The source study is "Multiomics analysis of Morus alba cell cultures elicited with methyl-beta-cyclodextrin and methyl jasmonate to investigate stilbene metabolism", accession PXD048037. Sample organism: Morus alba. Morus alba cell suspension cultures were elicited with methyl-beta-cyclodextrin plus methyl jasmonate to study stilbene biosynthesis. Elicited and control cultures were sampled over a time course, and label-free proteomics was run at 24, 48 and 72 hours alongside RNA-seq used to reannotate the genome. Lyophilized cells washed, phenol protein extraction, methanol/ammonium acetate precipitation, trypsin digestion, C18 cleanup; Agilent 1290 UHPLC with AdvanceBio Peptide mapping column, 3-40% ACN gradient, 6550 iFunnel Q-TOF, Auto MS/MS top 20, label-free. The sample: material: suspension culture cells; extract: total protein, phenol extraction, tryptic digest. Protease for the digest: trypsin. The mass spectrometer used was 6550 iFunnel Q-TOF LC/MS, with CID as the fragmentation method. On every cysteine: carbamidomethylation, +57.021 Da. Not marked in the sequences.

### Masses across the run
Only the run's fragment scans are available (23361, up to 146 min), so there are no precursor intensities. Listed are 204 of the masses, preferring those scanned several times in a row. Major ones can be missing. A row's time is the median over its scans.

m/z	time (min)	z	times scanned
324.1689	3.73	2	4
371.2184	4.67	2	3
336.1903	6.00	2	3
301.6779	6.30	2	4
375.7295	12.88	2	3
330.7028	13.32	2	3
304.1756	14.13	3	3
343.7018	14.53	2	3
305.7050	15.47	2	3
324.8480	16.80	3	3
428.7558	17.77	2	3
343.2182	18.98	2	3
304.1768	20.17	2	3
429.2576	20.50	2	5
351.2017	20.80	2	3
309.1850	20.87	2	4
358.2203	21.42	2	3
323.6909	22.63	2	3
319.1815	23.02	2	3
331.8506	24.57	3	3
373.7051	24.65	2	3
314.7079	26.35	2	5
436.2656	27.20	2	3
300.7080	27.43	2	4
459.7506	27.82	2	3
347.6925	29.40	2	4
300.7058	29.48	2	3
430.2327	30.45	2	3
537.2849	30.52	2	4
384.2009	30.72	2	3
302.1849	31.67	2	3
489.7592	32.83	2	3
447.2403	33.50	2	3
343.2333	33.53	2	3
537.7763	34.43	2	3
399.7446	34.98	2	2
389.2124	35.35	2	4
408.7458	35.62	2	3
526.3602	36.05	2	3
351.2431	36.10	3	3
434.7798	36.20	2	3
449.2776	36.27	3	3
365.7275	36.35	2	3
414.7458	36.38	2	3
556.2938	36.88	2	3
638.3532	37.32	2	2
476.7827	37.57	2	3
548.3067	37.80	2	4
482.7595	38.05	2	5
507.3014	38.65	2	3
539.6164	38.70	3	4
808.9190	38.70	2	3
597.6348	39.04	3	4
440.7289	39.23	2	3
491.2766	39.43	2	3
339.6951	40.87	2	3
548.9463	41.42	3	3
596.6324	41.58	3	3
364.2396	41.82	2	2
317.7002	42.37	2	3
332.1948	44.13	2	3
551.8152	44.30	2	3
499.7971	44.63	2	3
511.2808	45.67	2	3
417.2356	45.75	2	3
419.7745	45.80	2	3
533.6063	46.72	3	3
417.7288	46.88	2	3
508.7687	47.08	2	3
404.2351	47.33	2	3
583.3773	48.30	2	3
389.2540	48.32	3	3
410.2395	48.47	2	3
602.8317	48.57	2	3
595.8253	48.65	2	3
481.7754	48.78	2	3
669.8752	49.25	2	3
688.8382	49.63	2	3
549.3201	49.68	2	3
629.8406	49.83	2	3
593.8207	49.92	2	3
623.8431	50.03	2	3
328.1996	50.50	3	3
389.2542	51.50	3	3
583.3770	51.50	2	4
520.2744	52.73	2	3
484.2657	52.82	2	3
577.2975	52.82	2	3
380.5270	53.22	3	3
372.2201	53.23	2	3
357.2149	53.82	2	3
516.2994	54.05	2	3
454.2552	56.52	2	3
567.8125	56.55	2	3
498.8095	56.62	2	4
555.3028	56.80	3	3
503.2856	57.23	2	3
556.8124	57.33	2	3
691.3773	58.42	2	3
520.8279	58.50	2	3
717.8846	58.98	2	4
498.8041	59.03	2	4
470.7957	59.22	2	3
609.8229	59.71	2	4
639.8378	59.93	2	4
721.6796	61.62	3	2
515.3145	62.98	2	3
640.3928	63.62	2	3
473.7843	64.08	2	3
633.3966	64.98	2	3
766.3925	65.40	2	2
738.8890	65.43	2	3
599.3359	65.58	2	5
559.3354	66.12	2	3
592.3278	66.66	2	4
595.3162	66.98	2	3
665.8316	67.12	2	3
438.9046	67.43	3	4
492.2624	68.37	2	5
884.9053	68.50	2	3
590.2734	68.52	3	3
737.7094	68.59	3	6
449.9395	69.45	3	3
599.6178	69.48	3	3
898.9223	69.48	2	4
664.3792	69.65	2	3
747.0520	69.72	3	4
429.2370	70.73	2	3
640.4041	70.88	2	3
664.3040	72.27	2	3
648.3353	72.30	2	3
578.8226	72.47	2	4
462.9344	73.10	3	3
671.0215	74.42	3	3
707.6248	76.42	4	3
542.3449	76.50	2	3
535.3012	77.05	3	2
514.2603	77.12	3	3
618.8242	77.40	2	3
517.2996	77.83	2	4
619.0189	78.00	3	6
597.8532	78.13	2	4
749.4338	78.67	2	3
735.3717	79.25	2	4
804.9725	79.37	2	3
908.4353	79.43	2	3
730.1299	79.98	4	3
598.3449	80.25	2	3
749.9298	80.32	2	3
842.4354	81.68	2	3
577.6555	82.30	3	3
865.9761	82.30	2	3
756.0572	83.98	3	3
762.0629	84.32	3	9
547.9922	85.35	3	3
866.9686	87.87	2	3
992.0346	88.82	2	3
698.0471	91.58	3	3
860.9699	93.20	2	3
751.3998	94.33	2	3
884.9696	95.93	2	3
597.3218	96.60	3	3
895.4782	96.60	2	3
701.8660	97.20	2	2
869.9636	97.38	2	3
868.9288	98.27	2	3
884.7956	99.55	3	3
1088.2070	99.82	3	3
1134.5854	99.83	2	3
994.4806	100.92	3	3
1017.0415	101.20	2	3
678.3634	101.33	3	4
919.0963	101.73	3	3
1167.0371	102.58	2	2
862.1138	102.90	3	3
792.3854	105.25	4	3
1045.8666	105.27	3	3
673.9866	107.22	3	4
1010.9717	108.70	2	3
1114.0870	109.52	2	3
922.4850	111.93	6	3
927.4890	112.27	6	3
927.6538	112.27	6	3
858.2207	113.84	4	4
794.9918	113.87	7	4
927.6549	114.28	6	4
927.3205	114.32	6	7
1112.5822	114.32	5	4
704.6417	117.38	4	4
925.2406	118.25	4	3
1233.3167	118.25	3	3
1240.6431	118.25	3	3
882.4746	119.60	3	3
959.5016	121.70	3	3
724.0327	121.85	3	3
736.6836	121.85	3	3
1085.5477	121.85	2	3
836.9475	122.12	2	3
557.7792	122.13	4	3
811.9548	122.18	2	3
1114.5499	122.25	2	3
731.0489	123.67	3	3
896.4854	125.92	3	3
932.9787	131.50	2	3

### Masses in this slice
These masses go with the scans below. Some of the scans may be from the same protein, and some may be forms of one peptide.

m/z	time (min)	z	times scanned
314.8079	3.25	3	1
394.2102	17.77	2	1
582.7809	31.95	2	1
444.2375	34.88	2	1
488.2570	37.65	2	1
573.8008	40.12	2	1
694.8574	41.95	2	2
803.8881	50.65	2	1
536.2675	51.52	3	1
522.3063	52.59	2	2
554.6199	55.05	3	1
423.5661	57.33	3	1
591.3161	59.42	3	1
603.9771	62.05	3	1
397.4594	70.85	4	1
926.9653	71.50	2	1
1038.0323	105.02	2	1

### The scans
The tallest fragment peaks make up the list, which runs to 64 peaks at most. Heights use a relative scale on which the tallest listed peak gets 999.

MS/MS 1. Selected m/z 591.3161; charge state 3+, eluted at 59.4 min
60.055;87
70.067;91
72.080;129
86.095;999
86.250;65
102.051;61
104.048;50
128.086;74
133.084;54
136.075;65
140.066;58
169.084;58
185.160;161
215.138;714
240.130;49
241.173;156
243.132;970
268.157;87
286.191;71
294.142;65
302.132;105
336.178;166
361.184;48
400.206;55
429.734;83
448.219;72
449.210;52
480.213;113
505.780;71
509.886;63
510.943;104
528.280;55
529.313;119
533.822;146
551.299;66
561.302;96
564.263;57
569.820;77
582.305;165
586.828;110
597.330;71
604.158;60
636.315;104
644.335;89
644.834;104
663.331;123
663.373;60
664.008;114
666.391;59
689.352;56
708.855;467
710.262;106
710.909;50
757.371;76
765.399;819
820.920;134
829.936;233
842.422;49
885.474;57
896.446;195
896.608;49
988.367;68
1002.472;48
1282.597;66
Marked peaks:
imm V 72.080
imm L/I 86.095
a2 215.138
b2 243.132
y6-H2O++ 336.178
y3 361.184
y4 448.219
y9++ 529.313
y5 561.302
y10++ 586.828
y11++ 644.335
y11++ iso1 644.834
y6 689.352
y12++ 708.855
y13++ 765.399
y14-H2O++ 820.920
y14++ 829.936
Candidate: IEIEDDRVLQISGER [fairly confident]

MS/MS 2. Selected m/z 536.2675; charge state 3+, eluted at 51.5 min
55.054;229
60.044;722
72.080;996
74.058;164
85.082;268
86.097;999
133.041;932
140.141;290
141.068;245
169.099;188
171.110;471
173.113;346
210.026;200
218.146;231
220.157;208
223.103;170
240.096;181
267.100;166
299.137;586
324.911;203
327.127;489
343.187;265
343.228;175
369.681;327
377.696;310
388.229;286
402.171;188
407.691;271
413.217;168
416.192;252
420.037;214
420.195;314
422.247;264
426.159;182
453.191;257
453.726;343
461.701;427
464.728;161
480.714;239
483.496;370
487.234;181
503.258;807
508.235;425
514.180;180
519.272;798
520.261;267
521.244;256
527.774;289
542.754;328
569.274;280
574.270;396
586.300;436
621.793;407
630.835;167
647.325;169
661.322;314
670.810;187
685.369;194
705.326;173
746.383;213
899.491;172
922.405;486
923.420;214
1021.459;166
Marked peaks:
imm S 60.044
imm V 72.080
imm L/I 86.097
b2 171.110
y4 388.229
AMNV internal 416.192
y9-NH3++ 453.191
y9++ 461.701
b5 487.234
y5 503.258
b6-NH3 569.274
b6 586.300
y7 661.322
b7 685.369
y9 922.405
y10 1021.459
Candidate: IGAMNVVCTSADAAAR [fairly confident]

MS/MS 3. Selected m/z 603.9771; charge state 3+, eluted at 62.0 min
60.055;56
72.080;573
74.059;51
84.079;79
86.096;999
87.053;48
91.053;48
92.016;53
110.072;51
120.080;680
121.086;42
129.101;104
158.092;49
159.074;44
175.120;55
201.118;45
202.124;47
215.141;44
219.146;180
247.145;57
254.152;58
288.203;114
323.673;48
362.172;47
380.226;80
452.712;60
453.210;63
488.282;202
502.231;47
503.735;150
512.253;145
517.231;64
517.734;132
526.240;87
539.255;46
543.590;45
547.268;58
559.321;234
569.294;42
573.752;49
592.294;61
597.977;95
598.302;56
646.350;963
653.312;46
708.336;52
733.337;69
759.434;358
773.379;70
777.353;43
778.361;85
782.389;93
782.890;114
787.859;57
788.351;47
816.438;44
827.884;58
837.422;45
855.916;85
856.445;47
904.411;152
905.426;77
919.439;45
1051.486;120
Marked peaks:
imm V 72.080
imm L/I 86.096
imm F 120.080
y1-NH3 158.092
y1 175.120
a2 219.146
b2 247.145
y2 288.203
y6++ 323.673
b3 362.172
y7++ 380.226
b8++ 452.712
b8++ iso1 453.210
y4 488.282
b9-H2O++ 517.231
b9-NH3++ 517.734
b9++ 526.240
y5 559.321
precursor-H2O+++ 597.977
precursor-NH3+++ 598.302
y6 646.350
b12-NH3++ 653.312
b6 733.337
y7 759.434
y14-H2O++ 773.379
y14++ 782.389
y14++ iso1 782.890
y15++ 855.916
b8 904.411
b9 1051.486
Candidate: VFDKDQNGFISAAELR [confident]

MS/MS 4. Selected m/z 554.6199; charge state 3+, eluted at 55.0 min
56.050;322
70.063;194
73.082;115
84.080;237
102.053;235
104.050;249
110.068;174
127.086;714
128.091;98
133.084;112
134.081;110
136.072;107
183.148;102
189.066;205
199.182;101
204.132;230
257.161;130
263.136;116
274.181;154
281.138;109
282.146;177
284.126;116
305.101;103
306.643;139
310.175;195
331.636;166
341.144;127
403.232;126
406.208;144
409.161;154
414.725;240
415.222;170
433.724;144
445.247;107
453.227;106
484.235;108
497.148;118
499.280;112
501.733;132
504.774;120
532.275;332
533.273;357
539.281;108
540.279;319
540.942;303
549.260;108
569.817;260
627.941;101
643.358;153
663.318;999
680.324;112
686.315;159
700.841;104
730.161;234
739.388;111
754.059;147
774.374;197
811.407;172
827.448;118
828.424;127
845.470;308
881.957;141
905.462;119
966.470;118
Marked peaks:
imm P 70.063
imm M 104.050
y2-NH3 257.161
y3 403.232
b7-NH3++ 406.208
b7++ 414.725
y7++ 453.227
y8-NH3++ 501.733
y4 532.275
b5 643.358
y5 663.318
b11-NH3++ 686.315
b6-H2O 739.388
b7-NH3 811.407
b7 828.424
y7 905.462
Candidate: FRLPENAK(+43.01)MEEVR [fairly confident]

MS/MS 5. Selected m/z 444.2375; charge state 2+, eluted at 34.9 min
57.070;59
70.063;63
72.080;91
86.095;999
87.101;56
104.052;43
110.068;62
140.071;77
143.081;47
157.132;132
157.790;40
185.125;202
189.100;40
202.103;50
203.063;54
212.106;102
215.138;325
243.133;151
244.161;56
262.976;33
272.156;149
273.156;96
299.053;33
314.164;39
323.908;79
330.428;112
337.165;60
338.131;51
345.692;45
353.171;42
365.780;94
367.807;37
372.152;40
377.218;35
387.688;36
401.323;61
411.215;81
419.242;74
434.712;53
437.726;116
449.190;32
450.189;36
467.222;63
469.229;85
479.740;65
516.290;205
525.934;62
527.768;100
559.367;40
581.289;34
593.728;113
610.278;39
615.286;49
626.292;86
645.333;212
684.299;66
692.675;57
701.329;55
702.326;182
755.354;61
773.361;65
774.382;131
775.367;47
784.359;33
Marked peaks:
imm P 70.063
imm L/I 86.095
imm M 104.052
a2 215.138
b2 243.133
y5-H2O++ 314.164
y6++ 387.688
y3 419.242
b4 469.229
y4 516.290
y5 645.333
y6 774.382
Candidate: IEEPIMR [fairly confident]

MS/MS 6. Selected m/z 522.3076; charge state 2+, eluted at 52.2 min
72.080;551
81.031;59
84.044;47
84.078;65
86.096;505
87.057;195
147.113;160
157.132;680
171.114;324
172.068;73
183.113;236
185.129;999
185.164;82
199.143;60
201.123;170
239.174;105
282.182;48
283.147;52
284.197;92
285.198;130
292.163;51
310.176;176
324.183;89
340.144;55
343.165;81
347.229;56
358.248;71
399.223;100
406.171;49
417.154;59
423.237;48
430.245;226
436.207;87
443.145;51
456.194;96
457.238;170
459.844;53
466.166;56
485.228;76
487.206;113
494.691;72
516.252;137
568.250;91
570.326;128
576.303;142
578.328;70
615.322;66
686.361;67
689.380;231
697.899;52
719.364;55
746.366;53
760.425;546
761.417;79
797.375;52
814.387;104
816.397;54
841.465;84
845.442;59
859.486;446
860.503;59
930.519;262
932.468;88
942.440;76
Marked peaks:
imm V 72.080
imm L/I 86.096
imm N 87.057
y1 147.113
a2 157.132
AV internal 171.114
LS-H2O internal 183.113
b2 185.129
LS internal 201.123
b3 284.197
y3 347.229
y8++ 430.245
y5 576.303
y6 689.380
y7 760.425
y8-H2O 841.465
y8 859.486
y9 930.519
Candidate: LAVAINDLSK [confident]

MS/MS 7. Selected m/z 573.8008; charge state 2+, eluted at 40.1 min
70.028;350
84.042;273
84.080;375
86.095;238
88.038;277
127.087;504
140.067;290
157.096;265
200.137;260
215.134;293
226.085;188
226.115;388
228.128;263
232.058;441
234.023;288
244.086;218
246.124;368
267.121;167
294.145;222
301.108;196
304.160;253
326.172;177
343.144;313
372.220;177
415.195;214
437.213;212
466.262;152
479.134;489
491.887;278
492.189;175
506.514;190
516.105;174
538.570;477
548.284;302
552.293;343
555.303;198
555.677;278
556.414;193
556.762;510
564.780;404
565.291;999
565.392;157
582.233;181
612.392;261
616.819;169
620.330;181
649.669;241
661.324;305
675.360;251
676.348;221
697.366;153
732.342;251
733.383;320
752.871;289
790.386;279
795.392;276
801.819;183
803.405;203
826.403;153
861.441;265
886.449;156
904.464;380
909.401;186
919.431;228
Marked peaks: -
Candidate: no peptide assigned

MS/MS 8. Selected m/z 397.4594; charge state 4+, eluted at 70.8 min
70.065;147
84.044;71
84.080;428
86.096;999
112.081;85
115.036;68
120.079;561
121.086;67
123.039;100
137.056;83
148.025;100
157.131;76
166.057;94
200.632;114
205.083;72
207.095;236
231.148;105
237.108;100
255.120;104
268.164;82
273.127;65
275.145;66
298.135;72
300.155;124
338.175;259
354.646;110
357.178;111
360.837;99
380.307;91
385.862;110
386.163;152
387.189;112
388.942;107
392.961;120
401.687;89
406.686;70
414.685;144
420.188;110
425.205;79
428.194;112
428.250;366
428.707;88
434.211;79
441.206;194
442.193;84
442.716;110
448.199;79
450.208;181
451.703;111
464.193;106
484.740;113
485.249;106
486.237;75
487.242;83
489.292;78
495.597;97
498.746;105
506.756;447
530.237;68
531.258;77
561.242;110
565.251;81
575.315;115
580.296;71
Marked peaks:
imm E-H2O 84.044
imm K-NH3 84.080
imm L/I 86.096
imm F 120.079
b3-NH3 298.135
LAD internal 300.155
y9+++ 338.175
y6++ 357.178
precursor-H2O++++ 392.961
y8-H2O++ 441.206
y8++ 450.208
y9++ 506.756
b5 575.315
Candidate: VTNFILADHVSKEN [tentative]

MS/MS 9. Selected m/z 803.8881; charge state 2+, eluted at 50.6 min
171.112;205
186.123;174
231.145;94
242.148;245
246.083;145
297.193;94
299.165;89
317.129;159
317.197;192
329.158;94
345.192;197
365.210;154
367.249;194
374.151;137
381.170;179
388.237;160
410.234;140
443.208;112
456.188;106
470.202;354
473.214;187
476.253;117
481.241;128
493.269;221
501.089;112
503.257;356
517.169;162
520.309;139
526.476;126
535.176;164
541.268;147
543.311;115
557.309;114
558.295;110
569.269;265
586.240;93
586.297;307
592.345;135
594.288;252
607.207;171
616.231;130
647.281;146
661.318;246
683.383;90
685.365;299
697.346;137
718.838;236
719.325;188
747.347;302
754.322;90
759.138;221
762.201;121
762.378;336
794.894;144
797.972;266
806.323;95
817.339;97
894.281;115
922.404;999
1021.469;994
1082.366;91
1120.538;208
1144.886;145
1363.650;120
The same neutral mass as scan 2, at another charge. Recurring here: scan 2's b2, b6, b7, y4, y5, y7, y9 and y10.
Marked peaks:
b2 171.112
b3 242.148
AMN internal 317.129
y3 317.197
GAMN internal 374.151
y4 388.237
b5-NH3 470.202
NVVC internal 473.214
y5 503.257
b6-NH3 569.269
b6 586.297
y7 661.318
b7 685.365
y14++ 718.838
y15++ 747.347
y8 762.378
precursor-H2O++ 794.894
y9 922.404
y10 1021.469
y11 1120.538
Candidate: IGAMNVVCTSADAAAR [confident]

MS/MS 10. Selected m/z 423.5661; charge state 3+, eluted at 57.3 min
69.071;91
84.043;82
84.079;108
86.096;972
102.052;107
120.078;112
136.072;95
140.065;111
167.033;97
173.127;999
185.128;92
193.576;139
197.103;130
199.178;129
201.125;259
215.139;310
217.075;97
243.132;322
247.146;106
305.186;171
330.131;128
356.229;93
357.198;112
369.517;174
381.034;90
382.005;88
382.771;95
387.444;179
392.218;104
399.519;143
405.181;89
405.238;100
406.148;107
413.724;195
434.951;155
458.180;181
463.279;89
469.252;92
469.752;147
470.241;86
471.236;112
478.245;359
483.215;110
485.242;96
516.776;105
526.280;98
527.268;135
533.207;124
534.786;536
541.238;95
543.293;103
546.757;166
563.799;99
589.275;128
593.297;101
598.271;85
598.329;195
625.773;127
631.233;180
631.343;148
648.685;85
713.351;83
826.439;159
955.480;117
Marked peaks:
imm E-H2O 84.043
imm K-NH3 84.079
imm L/I 86.096
a2 173.127
b2 201.125
IE-CO internal 215.139
IE internal 243.132
y7++ 413.724
y8++ 478.245
y4 485.242
y9++ 534.786
y5 598.329
y6 713.351
y7 826.439
y8 955.480
Candidate: SLIELDLSHNK [confident]

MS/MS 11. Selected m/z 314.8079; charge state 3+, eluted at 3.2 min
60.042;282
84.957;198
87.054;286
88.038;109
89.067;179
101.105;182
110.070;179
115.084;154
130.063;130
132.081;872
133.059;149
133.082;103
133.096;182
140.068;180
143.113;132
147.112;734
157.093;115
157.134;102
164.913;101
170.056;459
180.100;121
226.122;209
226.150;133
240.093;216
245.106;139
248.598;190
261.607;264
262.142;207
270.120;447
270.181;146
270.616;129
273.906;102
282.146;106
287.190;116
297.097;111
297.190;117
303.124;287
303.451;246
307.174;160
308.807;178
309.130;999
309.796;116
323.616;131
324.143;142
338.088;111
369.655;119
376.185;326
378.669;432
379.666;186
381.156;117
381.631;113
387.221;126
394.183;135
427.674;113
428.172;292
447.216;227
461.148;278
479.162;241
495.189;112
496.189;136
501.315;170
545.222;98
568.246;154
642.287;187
Marked peaks:
imm N 87.054
imm D 88.038
imm H 110.070
y1 147.112
b4++ 248.598
y2 262.142
precursor-H2O+++ 308.807
precursor-NH3+++ 309.130
b2 324.143
y7-H2O++ 369.655
y3 376.185
y7++ 378.669
y4 447.216
b4 496.189
y5-NH3 545.222
Candidate: WHGDANDK [confident]

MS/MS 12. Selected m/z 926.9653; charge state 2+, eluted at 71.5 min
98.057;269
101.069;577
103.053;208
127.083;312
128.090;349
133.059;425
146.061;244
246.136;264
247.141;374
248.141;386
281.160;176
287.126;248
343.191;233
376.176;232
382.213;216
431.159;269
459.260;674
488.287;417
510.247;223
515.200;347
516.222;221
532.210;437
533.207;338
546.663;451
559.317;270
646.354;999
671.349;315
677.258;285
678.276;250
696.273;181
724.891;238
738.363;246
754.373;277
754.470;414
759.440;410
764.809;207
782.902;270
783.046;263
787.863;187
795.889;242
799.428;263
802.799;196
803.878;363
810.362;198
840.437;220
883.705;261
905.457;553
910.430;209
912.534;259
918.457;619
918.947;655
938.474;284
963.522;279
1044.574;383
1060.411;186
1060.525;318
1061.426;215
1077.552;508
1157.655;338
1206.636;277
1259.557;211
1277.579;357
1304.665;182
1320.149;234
Marked peaks:
imm Q 101.069
b2 247.141
y4 488.287
y5 559.317
y6 646.354
y7 759.440
precursor-NH3++ 918.457
y9 963.522
y10-NH3 1060.525
y10 1077.552
b11-NH3 1277.579
Candidate: VFDK(+43.01)DQNGFISAAELR [tentative]

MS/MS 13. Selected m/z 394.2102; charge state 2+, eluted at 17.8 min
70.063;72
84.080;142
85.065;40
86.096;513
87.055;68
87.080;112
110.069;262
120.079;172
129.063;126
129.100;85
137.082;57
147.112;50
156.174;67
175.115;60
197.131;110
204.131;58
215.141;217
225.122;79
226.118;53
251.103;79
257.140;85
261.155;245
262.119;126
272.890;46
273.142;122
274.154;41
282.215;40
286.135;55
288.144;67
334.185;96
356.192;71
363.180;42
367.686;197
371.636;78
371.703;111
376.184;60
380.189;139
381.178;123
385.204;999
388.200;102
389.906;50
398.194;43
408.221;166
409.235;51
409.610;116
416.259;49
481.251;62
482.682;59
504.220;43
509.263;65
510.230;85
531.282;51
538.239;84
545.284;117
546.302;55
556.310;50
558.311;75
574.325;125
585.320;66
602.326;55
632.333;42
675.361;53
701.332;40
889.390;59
Marked peaks:
imm K-NH3 84.080
imm L/I 86.096
imm H 110.069
imm F 120.079
y1-H2O 129.100
y1 147.112
y2 204.131
y3 261.155
b3 380.189
precursor-H2O++ 385.204
y4 408.221
Candidate: LHEFGGK [tentative]; or LEHFGGK [tentative]
The order of two neighbouring residues is in doubt.

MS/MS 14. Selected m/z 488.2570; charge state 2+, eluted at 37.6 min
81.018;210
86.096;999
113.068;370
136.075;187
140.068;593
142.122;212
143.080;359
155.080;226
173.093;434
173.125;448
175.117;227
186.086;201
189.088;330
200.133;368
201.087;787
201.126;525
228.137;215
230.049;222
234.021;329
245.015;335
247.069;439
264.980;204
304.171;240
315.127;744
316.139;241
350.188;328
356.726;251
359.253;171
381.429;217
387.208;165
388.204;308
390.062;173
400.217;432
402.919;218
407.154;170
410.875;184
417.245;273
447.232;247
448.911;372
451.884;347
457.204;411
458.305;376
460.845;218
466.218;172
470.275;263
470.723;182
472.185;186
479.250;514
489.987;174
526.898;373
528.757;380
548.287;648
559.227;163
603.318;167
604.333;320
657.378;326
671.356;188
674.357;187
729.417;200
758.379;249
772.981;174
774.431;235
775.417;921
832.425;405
Marked peaks:
imm L/I 86.096
a2 173.093
y1 175.117
b2 201.087
b3 315.127
y6++ 388.204
y3-NH3 400.217
y3 417.245
precursor-H2O++ 479.250
y4 548.287
y6-NH3 758.379
y6 775.417
Candidate: AENLMLER [fairly confident]

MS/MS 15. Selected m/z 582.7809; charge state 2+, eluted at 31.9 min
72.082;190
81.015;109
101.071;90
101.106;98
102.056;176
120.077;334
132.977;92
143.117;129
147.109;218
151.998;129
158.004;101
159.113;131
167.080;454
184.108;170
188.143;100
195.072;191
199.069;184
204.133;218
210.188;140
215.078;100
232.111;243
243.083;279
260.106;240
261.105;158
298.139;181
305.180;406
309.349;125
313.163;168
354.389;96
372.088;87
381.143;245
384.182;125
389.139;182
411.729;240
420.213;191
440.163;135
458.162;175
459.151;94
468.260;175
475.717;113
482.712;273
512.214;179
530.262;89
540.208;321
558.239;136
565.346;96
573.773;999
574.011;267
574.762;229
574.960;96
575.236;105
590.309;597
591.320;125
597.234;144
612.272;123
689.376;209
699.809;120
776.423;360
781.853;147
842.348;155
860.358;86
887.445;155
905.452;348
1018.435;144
Marked peaks:
imm V 72.082
a1 101.071
imm K 101.106
y1 147.109
y2 204.133
a2 232.111
b2-NH3 243.083
b2 260.106
y3 305.180
y4 420.213
b4-H2O 458.162
b4-NH3 459.151
precursor-H2O++ 573.773
b5 575.236
y6 590.309
y7 689.376
y8 776.423
y9-H2O 887.445
y9 905.452
b10 1018.435
Candidate: QMESVGLDTGK [confident]

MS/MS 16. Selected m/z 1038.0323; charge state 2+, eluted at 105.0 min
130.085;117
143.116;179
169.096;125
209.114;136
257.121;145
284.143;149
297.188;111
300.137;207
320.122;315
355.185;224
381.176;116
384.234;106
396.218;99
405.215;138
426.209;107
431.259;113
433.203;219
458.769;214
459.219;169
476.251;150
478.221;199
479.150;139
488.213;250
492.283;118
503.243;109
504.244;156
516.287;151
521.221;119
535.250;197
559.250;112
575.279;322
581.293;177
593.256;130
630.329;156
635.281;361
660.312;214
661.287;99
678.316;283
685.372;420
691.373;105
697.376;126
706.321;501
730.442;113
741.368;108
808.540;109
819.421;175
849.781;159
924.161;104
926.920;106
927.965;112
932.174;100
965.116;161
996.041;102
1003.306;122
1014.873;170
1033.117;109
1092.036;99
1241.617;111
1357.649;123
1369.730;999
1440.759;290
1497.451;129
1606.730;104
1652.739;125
Marked peaks:
y1-NH3 130.085
MAP internal 300.137
b3 320.122
APPD internal 381.176
b4 433.203
y4-H2O 476.251
b5 504.244
y5 581.293
b6 635.281
y13++ 685.372
b7 706.321
y13 1369.730
y14 1440.759
Candidate: FDGIAMAPPDPILGVSEAFK [fairly confident]

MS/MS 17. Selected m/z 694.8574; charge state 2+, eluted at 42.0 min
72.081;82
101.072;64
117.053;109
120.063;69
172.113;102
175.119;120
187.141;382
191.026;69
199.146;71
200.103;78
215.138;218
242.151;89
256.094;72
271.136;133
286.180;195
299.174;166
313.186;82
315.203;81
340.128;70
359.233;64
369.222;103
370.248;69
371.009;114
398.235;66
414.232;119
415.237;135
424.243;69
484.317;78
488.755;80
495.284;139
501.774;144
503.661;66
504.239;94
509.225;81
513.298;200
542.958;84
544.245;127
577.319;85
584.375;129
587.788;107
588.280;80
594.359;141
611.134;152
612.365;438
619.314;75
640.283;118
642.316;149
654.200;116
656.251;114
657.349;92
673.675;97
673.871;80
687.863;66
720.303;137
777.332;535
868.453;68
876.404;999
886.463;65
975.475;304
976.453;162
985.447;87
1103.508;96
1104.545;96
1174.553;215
Marked peaks:
imm V 72.081
y1 175.119
b4 414.232
b5-H2O 495.284
b5 513.298
a6 584.375
b6-H2O 594.359
b6 612.365
y7 777.332
y8 876.404
y9 975.475
Candidate: KADVVVVSDDGER [fairly confident]

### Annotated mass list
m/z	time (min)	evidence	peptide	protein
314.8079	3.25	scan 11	WHGDANDK	Calreticulin (W9RAX3)
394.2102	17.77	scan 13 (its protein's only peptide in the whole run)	LHEFGGK (uncertain)	Lysine histidine transporter 1 (W9R1P4), if the peptide is right (rests on one peptide)
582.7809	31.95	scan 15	QMESVGLDTGK	Peptidyl-prolyl cis-trans isomerase (W9RQR8)
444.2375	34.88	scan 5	IEEPIMR	Aspartyl aminopeptidase (W9S8L4)
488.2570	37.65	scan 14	AENLMLER	Aspartate aminotransferase (W9QJN2)
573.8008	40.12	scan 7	unlabelled	-
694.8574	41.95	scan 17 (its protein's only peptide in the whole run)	KADVVVVSDDGER	DDT domain-containing protein (W9QZ39) (rests on one peptide)
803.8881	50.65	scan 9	IGAMNVVCTSADAAAR	Aspartate aminotransferase (W9QJN2)
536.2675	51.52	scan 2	IGAMNVVCTSADAAAR	Aspartate aminotransferase (W9QJN2)
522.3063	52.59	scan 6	LAVAINDLSK	Gamma carbonic anhydrase-like 2 (W9QC98)
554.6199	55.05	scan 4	FRLPENAK(+43.01)MEEVR	SHSP domain-containing protein (W9R7P7)
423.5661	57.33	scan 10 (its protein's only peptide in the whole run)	SLIELDLSHNK	Polygalacturonase inhibitor (W9S814) (rests on one peptide)
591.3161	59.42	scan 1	IEIEDDRVLQISGER	SHSP domain-containing protein (W9R7P7)
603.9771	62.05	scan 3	VFDKDQNGFISAAELR	Calmodulin-related protein (W9SI08)
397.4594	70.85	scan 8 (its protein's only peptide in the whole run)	VTNFILADHVSKEN (uncertain)	Protein CHLOROPLAST IMPORT APPARATUS 2 (W9SWY4), if the peptide is right (rests on one peptide)
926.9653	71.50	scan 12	VFDK(+43.01)DQNGFISAAELR (only a guess)	Calmodulin-related protein (W9SI08), if the peptide is right
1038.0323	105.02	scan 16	FDGIAMAPPDPILGVSEAFK	Aspartate aminotransferase (W9QJN2)

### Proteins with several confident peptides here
- Scans 1 and 4: 2 peptides of SHSP domain-containing protein (L484_000756, W9R7P7, Morus notabilis). These scans cover residues 76-90 and 115-127 of its 156 residues.
- Scans 2, 9, 14 and 16: 3 peptides of Aspartate aminotransferase (L484_014455, W9QJN2, Morus notabilis). These scans cover residues 66-85, 116-123 and 336-351 of its 482 residues.